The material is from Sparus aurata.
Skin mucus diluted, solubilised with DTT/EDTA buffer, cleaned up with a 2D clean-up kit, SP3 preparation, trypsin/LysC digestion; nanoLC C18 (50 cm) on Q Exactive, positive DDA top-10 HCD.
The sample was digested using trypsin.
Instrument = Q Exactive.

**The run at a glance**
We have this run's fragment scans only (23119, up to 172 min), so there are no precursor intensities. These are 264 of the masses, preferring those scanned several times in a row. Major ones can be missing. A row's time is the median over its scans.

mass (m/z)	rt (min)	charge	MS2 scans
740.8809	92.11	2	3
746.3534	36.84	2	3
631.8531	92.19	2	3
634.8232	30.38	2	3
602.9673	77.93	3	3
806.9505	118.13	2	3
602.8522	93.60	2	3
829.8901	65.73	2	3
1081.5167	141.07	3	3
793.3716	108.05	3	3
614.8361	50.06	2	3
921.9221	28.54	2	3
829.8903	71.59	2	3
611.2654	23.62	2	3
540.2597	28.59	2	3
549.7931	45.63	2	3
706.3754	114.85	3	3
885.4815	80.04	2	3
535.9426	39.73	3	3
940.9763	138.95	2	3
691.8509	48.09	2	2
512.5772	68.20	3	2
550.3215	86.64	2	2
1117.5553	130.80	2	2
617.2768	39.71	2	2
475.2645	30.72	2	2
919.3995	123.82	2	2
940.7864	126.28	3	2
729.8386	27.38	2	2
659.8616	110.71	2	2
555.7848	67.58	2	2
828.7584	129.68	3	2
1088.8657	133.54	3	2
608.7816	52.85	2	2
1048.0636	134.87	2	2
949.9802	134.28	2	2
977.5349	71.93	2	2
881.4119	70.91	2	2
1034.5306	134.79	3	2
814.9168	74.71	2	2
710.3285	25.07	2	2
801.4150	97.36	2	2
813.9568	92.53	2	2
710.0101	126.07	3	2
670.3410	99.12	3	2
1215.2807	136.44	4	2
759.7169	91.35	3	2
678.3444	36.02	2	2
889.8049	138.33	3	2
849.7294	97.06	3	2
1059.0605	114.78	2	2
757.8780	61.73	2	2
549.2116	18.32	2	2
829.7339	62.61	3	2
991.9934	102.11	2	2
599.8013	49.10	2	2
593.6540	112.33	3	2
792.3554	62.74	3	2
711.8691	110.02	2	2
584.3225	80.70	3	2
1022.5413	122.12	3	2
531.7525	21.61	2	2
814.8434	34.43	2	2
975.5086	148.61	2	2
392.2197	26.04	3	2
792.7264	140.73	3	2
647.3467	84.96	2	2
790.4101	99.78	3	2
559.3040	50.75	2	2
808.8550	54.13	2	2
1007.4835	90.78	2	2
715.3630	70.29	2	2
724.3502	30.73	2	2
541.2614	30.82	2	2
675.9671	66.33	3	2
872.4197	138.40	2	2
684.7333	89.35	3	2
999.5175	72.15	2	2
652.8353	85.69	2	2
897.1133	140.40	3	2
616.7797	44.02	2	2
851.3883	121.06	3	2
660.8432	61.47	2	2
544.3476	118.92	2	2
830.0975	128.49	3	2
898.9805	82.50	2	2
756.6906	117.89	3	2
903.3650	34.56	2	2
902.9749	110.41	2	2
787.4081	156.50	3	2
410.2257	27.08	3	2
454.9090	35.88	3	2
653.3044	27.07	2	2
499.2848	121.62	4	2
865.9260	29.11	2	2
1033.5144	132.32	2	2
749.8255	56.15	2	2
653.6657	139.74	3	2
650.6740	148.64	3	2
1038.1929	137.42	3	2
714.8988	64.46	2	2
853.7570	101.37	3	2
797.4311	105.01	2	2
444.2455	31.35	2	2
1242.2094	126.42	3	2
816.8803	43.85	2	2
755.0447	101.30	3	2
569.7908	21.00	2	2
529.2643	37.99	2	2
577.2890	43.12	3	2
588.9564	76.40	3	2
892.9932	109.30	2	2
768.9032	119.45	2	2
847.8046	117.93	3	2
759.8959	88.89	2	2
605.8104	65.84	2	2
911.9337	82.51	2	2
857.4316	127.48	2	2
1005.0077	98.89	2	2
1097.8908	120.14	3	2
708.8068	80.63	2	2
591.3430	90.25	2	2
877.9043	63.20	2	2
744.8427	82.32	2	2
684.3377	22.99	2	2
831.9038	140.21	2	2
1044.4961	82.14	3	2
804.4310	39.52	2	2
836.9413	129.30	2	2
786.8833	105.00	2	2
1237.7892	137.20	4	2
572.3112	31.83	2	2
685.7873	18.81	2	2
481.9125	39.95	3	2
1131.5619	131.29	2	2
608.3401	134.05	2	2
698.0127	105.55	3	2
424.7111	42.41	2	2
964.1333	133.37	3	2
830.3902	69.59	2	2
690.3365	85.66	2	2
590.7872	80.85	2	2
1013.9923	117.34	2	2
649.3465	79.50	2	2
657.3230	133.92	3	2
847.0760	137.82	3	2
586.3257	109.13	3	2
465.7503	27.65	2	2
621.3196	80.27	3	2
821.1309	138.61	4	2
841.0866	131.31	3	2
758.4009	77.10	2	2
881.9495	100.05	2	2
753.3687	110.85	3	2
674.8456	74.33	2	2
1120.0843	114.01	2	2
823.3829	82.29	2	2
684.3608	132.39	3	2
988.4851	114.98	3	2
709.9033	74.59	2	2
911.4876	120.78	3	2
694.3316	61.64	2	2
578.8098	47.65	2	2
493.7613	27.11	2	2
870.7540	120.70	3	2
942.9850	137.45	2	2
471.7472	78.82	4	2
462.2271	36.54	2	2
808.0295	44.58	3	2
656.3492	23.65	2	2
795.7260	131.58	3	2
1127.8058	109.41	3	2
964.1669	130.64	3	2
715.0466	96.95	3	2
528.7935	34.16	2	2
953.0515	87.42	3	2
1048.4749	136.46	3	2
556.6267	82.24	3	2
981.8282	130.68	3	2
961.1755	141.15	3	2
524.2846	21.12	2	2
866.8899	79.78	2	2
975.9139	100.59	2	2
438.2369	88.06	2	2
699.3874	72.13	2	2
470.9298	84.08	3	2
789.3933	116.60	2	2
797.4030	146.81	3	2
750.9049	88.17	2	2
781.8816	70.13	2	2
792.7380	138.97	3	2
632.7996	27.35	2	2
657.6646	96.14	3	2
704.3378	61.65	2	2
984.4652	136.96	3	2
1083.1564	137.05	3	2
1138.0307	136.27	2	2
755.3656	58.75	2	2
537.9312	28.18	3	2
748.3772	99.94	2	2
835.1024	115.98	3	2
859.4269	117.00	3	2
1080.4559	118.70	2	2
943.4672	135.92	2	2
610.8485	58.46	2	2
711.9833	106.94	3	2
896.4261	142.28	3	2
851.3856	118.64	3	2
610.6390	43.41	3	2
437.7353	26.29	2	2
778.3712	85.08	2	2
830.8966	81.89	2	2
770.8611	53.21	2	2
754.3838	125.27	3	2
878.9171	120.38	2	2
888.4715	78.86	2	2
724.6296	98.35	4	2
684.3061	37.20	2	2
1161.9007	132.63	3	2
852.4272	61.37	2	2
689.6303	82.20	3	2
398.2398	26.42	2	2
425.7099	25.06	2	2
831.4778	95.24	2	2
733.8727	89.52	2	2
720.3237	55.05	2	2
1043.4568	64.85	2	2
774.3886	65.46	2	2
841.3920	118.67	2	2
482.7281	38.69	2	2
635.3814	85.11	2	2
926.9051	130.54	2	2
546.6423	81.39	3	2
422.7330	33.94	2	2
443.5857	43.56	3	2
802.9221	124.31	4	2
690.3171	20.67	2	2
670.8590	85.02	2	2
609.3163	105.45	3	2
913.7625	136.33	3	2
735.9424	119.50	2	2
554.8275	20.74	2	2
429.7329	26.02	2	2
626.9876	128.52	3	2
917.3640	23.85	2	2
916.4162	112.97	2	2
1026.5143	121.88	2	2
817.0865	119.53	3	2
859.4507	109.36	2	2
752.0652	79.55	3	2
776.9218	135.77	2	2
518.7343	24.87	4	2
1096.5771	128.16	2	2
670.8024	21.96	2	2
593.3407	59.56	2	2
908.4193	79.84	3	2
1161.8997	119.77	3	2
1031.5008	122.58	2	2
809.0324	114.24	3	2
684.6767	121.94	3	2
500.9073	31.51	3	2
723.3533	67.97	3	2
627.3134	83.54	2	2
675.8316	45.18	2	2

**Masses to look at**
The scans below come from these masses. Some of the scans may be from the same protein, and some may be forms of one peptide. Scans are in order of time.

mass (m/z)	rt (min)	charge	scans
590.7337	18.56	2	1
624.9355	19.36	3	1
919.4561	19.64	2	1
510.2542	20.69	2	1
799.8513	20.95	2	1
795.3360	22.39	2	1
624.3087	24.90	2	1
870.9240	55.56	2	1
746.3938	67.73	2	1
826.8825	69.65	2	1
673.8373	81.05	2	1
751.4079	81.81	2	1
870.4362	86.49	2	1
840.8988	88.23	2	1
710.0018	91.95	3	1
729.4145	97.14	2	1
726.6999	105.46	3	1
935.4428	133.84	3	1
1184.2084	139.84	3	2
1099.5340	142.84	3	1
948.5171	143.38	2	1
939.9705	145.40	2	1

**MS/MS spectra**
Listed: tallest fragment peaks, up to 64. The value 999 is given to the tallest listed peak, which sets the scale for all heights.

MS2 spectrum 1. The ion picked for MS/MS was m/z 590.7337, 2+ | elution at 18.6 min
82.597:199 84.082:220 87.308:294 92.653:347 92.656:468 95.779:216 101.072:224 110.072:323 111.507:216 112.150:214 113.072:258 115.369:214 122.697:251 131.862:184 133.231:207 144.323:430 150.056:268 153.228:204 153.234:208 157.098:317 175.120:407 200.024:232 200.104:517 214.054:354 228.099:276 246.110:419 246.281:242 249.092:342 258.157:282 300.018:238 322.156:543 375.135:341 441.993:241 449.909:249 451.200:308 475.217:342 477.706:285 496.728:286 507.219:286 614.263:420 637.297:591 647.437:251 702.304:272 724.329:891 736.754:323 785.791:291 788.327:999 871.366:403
Fragment annotation: 175.12 y1, 322.16 y2, 451.20 y3, 614.26 y4, 788.33 y6, 246.11 b3, 258.16 y2-CH4SO, 637.30 y5-CH4SO, 724.33 y6-CH4SO, 871.37 y7-CH4SO, 228.10 b3-H2O, 375.14 b4-H2O
Match: SGTM[+15.9949]SSYEM[+15.9949]R
Match confidence: high, 99%
From: Calpain-1 catalytic subunit (CAPN1, A0A671V5F1)

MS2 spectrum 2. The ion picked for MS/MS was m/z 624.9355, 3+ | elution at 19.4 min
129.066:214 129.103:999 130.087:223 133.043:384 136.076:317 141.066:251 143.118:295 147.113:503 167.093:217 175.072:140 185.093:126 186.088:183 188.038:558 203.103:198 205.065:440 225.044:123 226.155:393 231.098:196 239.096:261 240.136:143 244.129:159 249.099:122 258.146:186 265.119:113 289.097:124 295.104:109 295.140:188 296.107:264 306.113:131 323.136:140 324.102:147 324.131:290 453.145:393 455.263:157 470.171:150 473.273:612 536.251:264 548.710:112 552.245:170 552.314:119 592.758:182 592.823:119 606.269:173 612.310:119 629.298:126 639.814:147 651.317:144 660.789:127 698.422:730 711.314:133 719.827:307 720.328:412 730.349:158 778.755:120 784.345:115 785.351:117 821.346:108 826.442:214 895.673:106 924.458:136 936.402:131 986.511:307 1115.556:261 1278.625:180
Fragment annotation: 147.11 y1, 473.27 y4, 698.42 y6, 986.51 y8, 1115.56 y9, 1278.63 y10, 639.81 y10++, 719.83 y11++, 784.35 y12++, 205.07 b2, 306.11 b3, 129.10 y1-H2O, 130.09 y1-NH3, 258.15 y2-NH3, 455.26 y4-H2O, 711.31 y11-NH3++, 141.07 b2-CH4SO, 453.15 int(EC[+57.0215]Y), 552.31 int(PKPTQ), 133.04 C(cam) immonium, 136.08 Y immonium, 720.33 y11++ isotope
Match: GM[+15.9949]TEC[+57.0215]YEC[+57.0215]QPKPTQK
Match confidence: high, 99%
From: SUMO-activating enzyme subunit 2 (UBA2, A0A671UV35)

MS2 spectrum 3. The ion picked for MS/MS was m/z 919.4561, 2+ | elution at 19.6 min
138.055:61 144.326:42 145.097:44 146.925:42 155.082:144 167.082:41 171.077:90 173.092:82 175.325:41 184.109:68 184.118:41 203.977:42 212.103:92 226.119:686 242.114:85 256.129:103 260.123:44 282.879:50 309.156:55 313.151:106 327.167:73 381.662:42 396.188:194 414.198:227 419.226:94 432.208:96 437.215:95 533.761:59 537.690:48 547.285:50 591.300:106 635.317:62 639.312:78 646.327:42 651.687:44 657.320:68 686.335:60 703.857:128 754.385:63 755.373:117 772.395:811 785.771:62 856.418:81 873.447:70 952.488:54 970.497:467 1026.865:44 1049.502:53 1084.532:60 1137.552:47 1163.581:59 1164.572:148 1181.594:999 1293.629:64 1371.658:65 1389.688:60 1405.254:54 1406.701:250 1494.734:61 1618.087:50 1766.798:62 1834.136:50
Fragment annotation: 419.23 y4, 547.29 y5, 772.40 y7, 873.45 y8, 970.50 y9, 1084.53 y10, 1181.59 y11, 591.30 y11++, 1406.70 y13, 703.86 y13++, 173.09 b2, 432.21 b5, 657.32 b7, 754.39 b8, 1163.58 b12, 755.37 y7-NH3, 856.42 y8-NH3, 952.49 y9-H2O, 533.76 y10-H2O++, 1164.57 y11-NH3, 646.33 y12-H2O++, 1389.69 y13-NH3, 155.08 b2-H2O, 226.12 b3-H2O, 327.17 b4-H2O, 414.20 b5-H2O, 639.31 b7-H2O, 1049.50 b11-NH3, 145.10 a2, 184.11 int(PN-CO), 212.10 int(PN), 242.11 int(ATS-H2O), 260.12 int(ATS), 309.16 int(PNP), 313.15 int(SPQ), 437.22 int(PQPN), 635.32 int(PQPNPT)
Match: ATATSPQPNPTPQQNGTK
Match confidence: high, 99%
From: Translocase of outer mitochondrial membrane 34 (tomm34, A0A671URR4)

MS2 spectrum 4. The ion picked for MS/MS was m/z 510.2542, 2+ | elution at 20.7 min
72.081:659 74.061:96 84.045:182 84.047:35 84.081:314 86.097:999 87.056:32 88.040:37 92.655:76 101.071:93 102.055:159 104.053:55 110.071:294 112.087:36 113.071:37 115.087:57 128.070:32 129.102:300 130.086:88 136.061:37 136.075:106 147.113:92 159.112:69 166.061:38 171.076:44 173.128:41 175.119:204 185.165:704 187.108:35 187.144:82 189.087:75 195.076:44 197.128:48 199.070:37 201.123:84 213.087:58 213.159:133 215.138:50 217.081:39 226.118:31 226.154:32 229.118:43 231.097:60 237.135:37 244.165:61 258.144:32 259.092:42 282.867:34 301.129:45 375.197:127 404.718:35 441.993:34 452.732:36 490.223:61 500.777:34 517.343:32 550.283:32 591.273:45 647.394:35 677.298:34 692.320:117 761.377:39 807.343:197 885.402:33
Fragment annotation: 175.12 y1, 375.20 y3, 490.22 y4, 591.27 y5, 692.32 y6, 807.34 y7, 213.16 b2, 185.17 a2, 189.09 int(DT-CO), 199.07 int(DT-H2O), 201.12 int(ID-CO), 217.08 int(DT), 229.12 int(ID), 72.08 V immonium, 74.06 T immonium, 84.05 E-H2O immonium, 86.10 L/I immonium, 88.04 D immonium, 102.06 E immonium, 112.09 R-NH3 immonium
Match: VIDTTDAER
Match confidence: high, 99%
From: Phosphoacetylglucosamine mutase (PGM3, A0A671X0C9)

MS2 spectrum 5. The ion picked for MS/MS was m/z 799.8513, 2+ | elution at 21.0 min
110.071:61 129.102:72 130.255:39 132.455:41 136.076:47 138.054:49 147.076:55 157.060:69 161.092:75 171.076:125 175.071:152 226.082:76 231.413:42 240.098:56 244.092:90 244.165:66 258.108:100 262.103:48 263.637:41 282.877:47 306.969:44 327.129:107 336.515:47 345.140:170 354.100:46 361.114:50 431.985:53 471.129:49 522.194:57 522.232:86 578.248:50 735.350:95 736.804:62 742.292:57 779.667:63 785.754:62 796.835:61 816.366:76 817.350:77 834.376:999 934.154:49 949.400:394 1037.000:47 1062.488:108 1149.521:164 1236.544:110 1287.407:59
Fragment annotation: 522.23 y4, 834.38 y7, 949.40 y8, 1062.49 y9, 1149.52 y10, 1236.54 y11, 175.07 b2, 262.10 b3, 129.10 y1-H2O, 816.37 y7-H2O, 817.35 y7-NH3, 157.06 b2-H2O, 244.09 b3-H2O, 345.14 b4-H2O, 147.08 a2, 327.13 int(DPN)
Match: SSSTSSLDPNTC[+57.0215]NTK
Match confidence: high, 99%
From: Protein phosphatase 1 regulatory subunit (PPP1R12A, A0A671XEX0)

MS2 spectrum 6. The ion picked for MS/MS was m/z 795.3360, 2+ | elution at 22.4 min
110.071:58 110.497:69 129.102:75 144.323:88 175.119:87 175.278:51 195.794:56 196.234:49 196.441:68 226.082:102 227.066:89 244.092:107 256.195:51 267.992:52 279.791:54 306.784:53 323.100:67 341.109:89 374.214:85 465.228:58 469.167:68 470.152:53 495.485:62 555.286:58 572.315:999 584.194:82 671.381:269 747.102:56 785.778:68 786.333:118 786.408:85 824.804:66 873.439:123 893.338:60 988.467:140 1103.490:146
Fragment annotation: 175.12 y1, 374.21 y3, 572.32 y5, 671.38 y6, 786.41 y7, 873.44 y8, 988.47 y9, 1103.49 y10, 244.09 b2, 555.29 y5-NH3, 226.08 b2-H2O, 227.07 b2-NH3, 341.11 b3-NH3, 469.17 b4-H2O, 470.15 b4-NH3, 584.19 b5-H2O, 786.33 precursor-H2O++
Match: QDNEDDSDVPTAQR
Match confidence: high, 99%
From: C-Jun-amino-terminal kinase-interacting protein 4 (SPAG9, A0A671VZD7)

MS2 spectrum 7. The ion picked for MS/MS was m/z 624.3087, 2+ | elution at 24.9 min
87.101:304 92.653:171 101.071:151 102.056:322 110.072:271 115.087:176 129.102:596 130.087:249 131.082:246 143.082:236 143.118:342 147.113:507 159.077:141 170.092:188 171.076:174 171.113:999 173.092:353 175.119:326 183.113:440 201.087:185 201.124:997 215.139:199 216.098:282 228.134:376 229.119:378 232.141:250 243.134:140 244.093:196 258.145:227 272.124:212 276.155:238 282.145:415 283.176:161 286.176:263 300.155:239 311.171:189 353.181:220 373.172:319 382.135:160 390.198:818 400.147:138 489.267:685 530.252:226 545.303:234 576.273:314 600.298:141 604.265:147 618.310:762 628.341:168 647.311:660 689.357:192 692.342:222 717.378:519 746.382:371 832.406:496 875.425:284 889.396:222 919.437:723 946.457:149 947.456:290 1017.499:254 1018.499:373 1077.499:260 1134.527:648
Fragment annotation: 147.11 y1, 276.16 y2, 390.20 y3, 489.27 y4, 618.31 y5, 717.38 y6, 832.41 y7, 919.44 y8, 1077.50 y10, 1134.53 y11, 171.11 b2, 228.13 b3, 129.10 y1-H2O, 130.09 y1-NH3, 258.15 y2-H2O, 373.17 y3-NH3, 600.30 y5-H2O, 530.25 y10-H2O++, 311.17 b4-H2O, 143.12 a2, 131.08 int(GT-CO), 159.08 int(GT), 201.12 int(VE-CO), 216.10 int(GGT), 229.12 int(VE), 244.09 int(NE), 102.06 E immonium
Match: IGGTSDVEVNEK
Match confidence: high, 99%
From: 60 kDa heat shock protein, mitochondrial (HSPD1, A0A671YK64)

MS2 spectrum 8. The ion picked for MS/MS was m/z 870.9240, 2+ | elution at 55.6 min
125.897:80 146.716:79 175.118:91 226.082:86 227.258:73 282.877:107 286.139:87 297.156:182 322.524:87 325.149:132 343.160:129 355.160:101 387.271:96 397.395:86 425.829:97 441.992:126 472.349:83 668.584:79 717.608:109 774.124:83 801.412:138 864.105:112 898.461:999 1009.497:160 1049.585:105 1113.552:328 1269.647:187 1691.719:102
Fragment annotation: 175.12 y1, 387.27 y3, 801.41 y7, 898.46 y8, 1113.55 y10, 1269.65 y12, 343.16 b3, 1009.50 y9-NH3, 226.08 b2-H2O, 325.15 b3-H2O, 286.14 int(VEG)
Match: ENVEGVSQPPSDDVIR
Match confidence: fairly high, 90%
From: Inositol-tetrakisphosphate 1-kinase (ITPK1, A0A671WA26)

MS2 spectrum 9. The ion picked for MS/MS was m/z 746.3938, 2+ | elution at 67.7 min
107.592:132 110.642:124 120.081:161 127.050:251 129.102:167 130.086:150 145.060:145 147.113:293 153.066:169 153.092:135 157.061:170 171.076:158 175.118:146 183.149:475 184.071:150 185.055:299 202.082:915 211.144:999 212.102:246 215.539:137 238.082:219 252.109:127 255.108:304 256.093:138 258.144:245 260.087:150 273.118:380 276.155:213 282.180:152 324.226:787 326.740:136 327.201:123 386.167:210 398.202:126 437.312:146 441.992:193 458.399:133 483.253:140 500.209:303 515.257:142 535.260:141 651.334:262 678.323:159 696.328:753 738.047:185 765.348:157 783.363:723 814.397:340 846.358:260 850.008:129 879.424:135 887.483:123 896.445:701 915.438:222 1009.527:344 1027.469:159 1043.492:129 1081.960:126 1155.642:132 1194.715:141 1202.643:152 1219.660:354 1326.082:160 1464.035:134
Fragment annotation: 386.17 y3, 500.21 y4, 696.33 y6, 783.36 y7, 896.45 y8, 1009.53 y9, 1219.66 y11, 202.08 b2, 273.12 b3, 483.25 b5, 678.32 y6-H2O, 765.35 y7-H2O, 879.42 y8-NH3, 1202.64 y11-NH3, 184.07 b2-H2O, 185.06 b2-NH3, 255.11 b3-H2O, 256.09 b3-NH3, 282.18 int(APL), 324.23 int(PLI), 398.20 int(SPVN), 437.31 int(PLII)
Match: NSAPLIISPVNHTE
Match confidence: fairly high, 85%
Next best: NSAPLILSPVNHTE (very low, 15%)
The sequence fits with Ile and with Leu.
From: E3 ubiquitin-protein ligase TRIM39-like (LOC115586077, A0A671UEK1)

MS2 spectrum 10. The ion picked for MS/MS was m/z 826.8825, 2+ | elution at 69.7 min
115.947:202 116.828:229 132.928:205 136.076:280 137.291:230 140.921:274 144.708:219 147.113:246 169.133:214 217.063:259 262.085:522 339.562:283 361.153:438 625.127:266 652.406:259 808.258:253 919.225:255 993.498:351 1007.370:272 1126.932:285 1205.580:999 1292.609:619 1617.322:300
Fragment annotation: 993.50 y8, 1205.58 y10, 1292.61 y11, 262.09 b2, 361.15 b3, 136.08 Y immonium
Match: M[+15.9949]NVSPDVNYEELAR
Match confidence: fairly high, 90%
From: Proteasome 26S subunit, ATPase 3 (PSMC3, A0A671U207)

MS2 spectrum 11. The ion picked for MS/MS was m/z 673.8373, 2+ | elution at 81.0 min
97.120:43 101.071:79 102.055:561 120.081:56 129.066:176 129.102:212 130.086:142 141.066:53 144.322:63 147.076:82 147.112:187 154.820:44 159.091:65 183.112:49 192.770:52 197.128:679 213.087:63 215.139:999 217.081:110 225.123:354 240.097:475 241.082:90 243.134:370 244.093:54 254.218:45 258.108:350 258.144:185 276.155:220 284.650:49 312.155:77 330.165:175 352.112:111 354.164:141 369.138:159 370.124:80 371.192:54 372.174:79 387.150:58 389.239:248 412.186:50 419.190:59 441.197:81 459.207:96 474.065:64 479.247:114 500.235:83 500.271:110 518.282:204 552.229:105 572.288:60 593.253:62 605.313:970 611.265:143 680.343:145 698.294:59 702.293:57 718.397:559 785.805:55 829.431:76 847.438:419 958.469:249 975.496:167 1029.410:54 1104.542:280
Fragment annotation: 147.11 y1, 276.16 y2, 389.24 y3, 518.28 y4, 605.31 y5, 718.40 y6, 847.44 y7, 975.50 y8, 1104.54 y9, 243.13 b2, 372.17 b3, 500.24 b4, 129.10 y1-H2O, 130.09 y1-NH3, 258.14 y2-H2O, 500.27 y4-H2O, 829.43 y7-H2O, 958.47 y8-NH3, 479.25 y8-H2O++, 225.12 b2-H2O, 354.16 b3-H2O, 611.27 b5-H2O, 102.06 a1, 215.14 a2, 217.08 int(SE), 240.10 int(EQ-H2O), 258.11 int(EQ), 312.16 int(EIS-H2O), 330.17 int(EIS), 369.14 int(EQE-H2O), 371.19 int(LEQ), 387.15 int(EQE), 459.21 int(EISE), 101.07 Q immonium
Match: ELEQEISELEK
Match confidence: high, 99%
From: E3 ubiquitin-protein ligase TRIM39-like (LOC115586077, A0A671UEK1)

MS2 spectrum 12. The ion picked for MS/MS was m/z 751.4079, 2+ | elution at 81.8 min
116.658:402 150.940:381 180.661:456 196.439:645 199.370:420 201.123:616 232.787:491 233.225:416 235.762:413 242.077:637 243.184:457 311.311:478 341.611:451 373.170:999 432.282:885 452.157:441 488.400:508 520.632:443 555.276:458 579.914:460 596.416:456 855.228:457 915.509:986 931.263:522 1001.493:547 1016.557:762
Fragment annotation: 432.28 y4, 915.51 y9, 1016.56 y10, 373.17 b4, 242.08 b3-H2O, 555.28 int(PTDAVA)
Match: GSDLITPTDAVAITK
Match confidence: fairly high, 90%
From: Vacuolar protein sorting-associated protein 45 (VPS45, A0A671WI12)

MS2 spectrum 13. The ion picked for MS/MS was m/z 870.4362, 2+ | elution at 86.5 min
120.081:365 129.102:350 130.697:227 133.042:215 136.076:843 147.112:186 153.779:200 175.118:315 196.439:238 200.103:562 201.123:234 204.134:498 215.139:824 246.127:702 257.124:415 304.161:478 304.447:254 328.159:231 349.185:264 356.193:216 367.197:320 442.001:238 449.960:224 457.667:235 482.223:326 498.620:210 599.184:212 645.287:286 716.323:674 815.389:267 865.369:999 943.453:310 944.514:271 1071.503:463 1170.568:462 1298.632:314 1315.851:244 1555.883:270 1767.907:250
Fragment annotation: 147.11 y1, 204.13 y2, 367.20 y3, 482.22 y4, 645.29 y5, 716.32 y6, 815.39 y7, 943.45 y8, 1071.50 y9, 1170.57 y10, 1298.63 y11, 129.10 y1-H2O, 349.19 y3-H2O, 215.14 a2, 200.10 int(AQ), 257.12 int(QQ), 328.16 int(AQQ), 356.19 int(QQV), 136.08 Y immonium
Match: ELAQQVQQVAYDYGK
Match confidence: high, 99%
From: a variant or close relative of RNA helicase (DDX5, A0A671TY49)

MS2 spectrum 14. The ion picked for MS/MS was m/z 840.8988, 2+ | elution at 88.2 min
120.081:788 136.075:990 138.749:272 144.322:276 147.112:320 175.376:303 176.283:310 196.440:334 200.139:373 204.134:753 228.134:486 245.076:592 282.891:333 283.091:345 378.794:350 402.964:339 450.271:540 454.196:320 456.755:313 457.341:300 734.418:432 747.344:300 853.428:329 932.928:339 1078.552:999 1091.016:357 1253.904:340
Fragment annotation: 147.11 y1, 204.13 y2, 450.27 y4, 734.42 y7, 1078.55 y10, 245.08 b2, 454.20 b4-H2O, 200.14 int(IN-CO), 228.13 int(IN), 120.08 F immonium
Match: EDINMSQEANVFVGK
Match confidence: fairly high, 90%
From: Phosphoacetylglucosamine mutase (PGM3, A0A671X0C9)

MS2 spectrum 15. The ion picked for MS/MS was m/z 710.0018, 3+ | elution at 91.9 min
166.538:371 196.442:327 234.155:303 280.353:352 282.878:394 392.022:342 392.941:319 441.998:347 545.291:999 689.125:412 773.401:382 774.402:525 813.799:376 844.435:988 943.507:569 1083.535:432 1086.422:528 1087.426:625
Fragment annotation: 545.29 y5, 773.40 y7, 844.44 y8, 943.51 y9, 1086.42 b10, 1087.43 b10 isotope
Match: PANSEELDDDVVADLPAETK
Match confidence: fairly high, 90%
From: Calpain-1 catalytic subunit (CAPN1, A0A671V5F1)

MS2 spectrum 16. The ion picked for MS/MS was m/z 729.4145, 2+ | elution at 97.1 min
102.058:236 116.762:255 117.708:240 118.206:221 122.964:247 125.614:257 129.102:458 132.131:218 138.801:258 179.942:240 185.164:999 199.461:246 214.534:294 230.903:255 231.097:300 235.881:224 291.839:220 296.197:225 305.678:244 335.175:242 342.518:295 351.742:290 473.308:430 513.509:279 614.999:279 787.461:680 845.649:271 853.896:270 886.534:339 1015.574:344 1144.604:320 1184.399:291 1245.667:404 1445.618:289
Fragment annotation: 473.31 y5, 787.46 y8, 886.53 y9, 1015.57 y10, 1245.67 y12, 129.10 y1-H2O, 296.20 b3-H2O, 185.16 a2
Match: VLTEEVNTVAAALK
Match confidence: fairly high, 90%
From: RBR-type E3 ubiquitin transferase (ARIH2, A0A671YYI2)

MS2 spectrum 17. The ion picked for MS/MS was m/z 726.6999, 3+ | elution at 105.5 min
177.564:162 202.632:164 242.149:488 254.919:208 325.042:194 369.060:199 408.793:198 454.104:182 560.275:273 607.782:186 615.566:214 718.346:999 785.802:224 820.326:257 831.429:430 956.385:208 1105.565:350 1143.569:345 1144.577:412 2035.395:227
Fragment annotation: -
Match: unknown

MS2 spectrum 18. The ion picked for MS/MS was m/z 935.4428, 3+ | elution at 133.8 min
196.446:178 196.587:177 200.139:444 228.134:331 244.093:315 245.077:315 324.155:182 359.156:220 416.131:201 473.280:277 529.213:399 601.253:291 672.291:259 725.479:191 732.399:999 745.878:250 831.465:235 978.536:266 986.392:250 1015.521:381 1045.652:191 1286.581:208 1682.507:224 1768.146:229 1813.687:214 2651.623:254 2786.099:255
Fragment annotation: 473.28 y4, 732.40 y7, 831.47 y8, 978.54 y9, 244.09 b3, 359.16 int(DKD)
Match: GEGAELVWDKDDPPAMDFVTSAANLR
Match confidence: low, 60%
From: SUMO-activating enzyme subunit 2 (UBA2, A0A671UV35), if the peptide is right

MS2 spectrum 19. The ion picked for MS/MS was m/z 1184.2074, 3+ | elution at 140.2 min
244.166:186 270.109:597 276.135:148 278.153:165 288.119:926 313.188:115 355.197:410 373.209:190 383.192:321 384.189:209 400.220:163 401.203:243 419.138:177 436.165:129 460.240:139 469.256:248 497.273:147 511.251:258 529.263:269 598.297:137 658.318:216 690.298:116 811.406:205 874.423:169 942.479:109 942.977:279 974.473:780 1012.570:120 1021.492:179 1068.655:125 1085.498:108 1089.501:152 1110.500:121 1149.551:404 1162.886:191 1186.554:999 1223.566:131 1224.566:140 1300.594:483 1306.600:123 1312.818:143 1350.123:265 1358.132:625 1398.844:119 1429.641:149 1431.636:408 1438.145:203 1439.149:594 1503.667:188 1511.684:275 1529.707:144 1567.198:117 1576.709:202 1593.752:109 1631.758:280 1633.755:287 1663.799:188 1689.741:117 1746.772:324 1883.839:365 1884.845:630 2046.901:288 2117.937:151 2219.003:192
Fragment annotation: 469.26 y3, 598.30 y4, 811.41 y6, 974.47 y7, 1089.50 y8, 1186.55 y9, 1300.59 y10, 1431.64 y11, 1631.76 y13, 1746.77 y14, 1883.84 y15, 2046.90 y16, 2117.94 y17, 2219.00 y18, 1223.57 y20++, 1358.13 y23++, 1438.15 y24++, 1511.68 y25++, 288.12 b3, 401.20 b4, 529.26 b5, 1429.64 y24-NH3++, 1567.20 y26-NH3++, 270.11 b3-H2O, 383.19 b4-H2O, 511.25 b5-H2O, 658.32 b6-H2O, 373.21 a4, 276.14 int(QF), 313.19 int(ALQ), 384.19 int(PTAN), 400.22 int(SALQ), 436.17 int(QFC[+57.0215]), 497.27 int(PTANI), 1884.85 y15 isotope
Match: ESALQFC[+57.0215]PTANITAYHDSIMNPDYNVEFFR
Match confidence: high, 99%
From: SUMO-activating enzyme subunit 2 (UBA2, A0A671UV35)

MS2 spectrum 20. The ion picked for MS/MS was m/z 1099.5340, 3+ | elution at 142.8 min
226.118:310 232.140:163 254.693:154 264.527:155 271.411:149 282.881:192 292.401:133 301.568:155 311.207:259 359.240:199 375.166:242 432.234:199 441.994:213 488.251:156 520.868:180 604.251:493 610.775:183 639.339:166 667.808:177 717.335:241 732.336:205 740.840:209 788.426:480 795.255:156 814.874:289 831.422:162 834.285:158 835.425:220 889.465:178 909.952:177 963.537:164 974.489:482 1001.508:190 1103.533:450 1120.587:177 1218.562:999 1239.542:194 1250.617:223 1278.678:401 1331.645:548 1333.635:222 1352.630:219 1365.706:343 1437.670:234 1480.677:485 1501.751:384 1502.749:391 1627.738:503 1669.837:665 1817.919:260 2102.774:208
Fragment annotation: 359.24 y3, 788.43 y8, 974.49 y10, 1103.53 y11, 1218.56 y12, 1331.65 y13, 1501.75 y15, 1669.84 y17, 835.43 y17++, 432.23 b3, 1480.68 b12, 740.84 b12++, 1627.74 b13, 610.78 b10-H2O++, 667.81 b11-NH3++, 226.12 int(PAG), 1502.75 y15 isotope
Match: QFRPPMGC[+57.0215]YTLEFPAGLIDEGESAEAAALR
Match confidence: fairly high, 90%
From: ADP-sugar pyrophosphatase (NUDT5, A0A671XDM8)

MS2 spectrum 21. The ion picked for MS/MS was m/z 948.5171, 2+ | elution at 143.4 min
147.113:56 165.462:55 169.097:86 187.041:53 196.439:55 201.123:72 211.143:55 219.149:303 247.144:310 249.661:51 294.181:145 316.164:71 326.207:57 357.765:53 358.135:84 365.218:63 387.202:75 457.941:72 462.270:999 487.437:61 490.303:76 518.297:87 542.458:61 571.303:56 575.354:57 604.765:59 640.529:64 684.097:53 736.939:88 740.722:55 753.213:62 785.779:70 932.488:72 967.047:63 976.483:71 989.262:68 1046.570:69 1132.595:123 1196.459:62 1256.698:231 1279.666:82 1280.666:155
Fragment annotation: 147.11 y1, 294.18 y2, 365.22 y3, 462.27 y4, 575.35 y5, 932.49 y8, 1132.60 y10, 1279.67 y11, 247.14 b2, 219.15 a2, 169.10 int(PA), 201.12 int(VT), 211.14 int(IP), 316.16 int(PAF), 358.14 int(NQD)
Match: VFVTGLFSLNQDIPAFK
Match confidence: high, 99%
From: Exportin-1 (XPO1, A0A671VQ77)

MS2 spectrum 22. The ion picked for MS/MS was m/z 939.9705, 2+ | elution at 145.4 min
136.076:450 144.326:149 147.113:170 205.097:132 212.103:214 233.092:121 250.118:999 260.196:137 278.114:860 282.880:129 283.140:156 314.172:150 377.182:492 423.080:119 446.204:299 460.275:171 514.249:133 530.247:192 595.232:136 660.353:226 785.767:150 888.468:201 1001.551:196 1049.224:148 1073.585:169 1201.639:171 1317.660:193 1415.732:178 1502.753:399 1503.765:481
Fragment annotation: 147.11 y1, 260.20 y2, 460.28 y4, 660.35 y6, 888.47 y8, 1001.55 y9, 1201.64 y11, 1415.73 y13, 1502.75 y14, 278.11 b2, 377.18 b3, 446.20 b4-H2O, 250.12 a2, 314.17 int(EAI), 136.08 Y immonium, 1503.77 y14 isotope
Match: NYVSVDEAIDLAEEALK
Match confidence: high, 99%
From: Interferon-induced protein with tetratricopeptide repeats 1-like (LOC115590993, A0A671URK2)

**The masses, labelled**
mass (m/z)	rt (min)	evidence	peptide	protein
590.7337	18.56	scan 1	SGTM[+15.9949]SSYEM[+15.9949]R	CAPN1
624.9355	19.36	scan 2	GM[+15.9949]TEC[+57.0215]YEC[+57.0215]QPKPTQK	UBA2
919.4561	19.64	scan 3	ATATSPQPNPTPQQNGTK	tomm34
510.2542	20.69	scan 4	VIDTTDAER	PGM3
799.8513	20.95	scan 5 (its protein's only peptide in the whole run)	SSSTSSLDPNTC[+57.0215]NTK	PPP1R12A (rests on one peptide)
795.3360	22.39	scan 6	QDNEDDSDVPTAQR	SPAG9
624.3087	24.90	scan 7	IGGTSDVEVNEK	HSPD1
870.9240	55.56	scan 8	ENVEGVSQPPSDDVIR	ITPK1
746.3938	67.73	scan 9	NSAPLIISPVNHTE	E3 ubiquitin-protein ligase TRIM39-like (A0A671UEK1)
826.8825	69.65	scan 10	M[+15.9949]NVSPDVNYEELAR	PSMC3
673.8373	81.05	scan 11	ELEQEISELEK	E3 ubiquitin-protein ligase TRIM39-like (A0A671UEK1)
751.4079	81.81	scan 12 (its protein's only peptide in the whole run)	GSDLITPTDAVAITK	VPS45 (rests on one peptide)
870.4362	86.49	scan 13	ELAQQVQQVAYDYGK	a variant or close relative of DDX5
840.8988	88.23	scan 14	EDINMSQEANVFVGK	PGM3
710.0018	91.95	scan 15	PANSEELDDDVVADLPAETK	CAPN1
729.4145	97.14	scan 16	VLTEEVNTVAAALK	ARIH2
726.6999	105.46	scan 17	no label	-
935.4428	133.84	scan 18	GEGAELVWDKDDPPAMDFVTSAANLR (uncertain)	UBA2, if the peptide is right
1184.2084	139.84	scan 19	ESALQFC[+57.0215]PTANITAYHDSIMNPDYNVEFFR	UBA2
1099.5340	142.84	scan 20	QFRPPMGC[+57.0215]YTLEFPAGLIDEGESAEAAALR	NUDT5
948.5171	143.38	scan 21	VFVTGLFSLNQDIPAFK	XPO1
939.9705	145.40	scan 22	NYVSVDEAIDLAEEALK	Interferon-induced protein with tetratricopeptide repeats 1-like (A0A671URK2)

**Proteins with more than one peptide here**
- Scans 1 and 15: 2 peptides of Calpain-1 catalytic subunit (CAPN1, A0A671V5F1). These scans cover residues 509-528 and 623-632 of its 705 residues.
- Scans 2 and 19: 2 peptides of SUMO-activating enzyme subunit 2 (UBA2, A0A671UV35). These scans cover residues 79-108 and 155-169 of its 650 residues. Scan 18 may belong here too.
- Scans 4 and 14: 2 peptides of Phosphoacetylglucosamine mutase (PGM3, A0A671X0C9). These scans cover residues 115-129 and 465-473 of its 546 residues.
- Scans 9 and 11: 2 peptides of E3 ubiquitin-protein ligase TRIM39-like (LOC115586077, A0A671UEK1). These scans cover residues 278-288 and 534-547 of its 547 residues.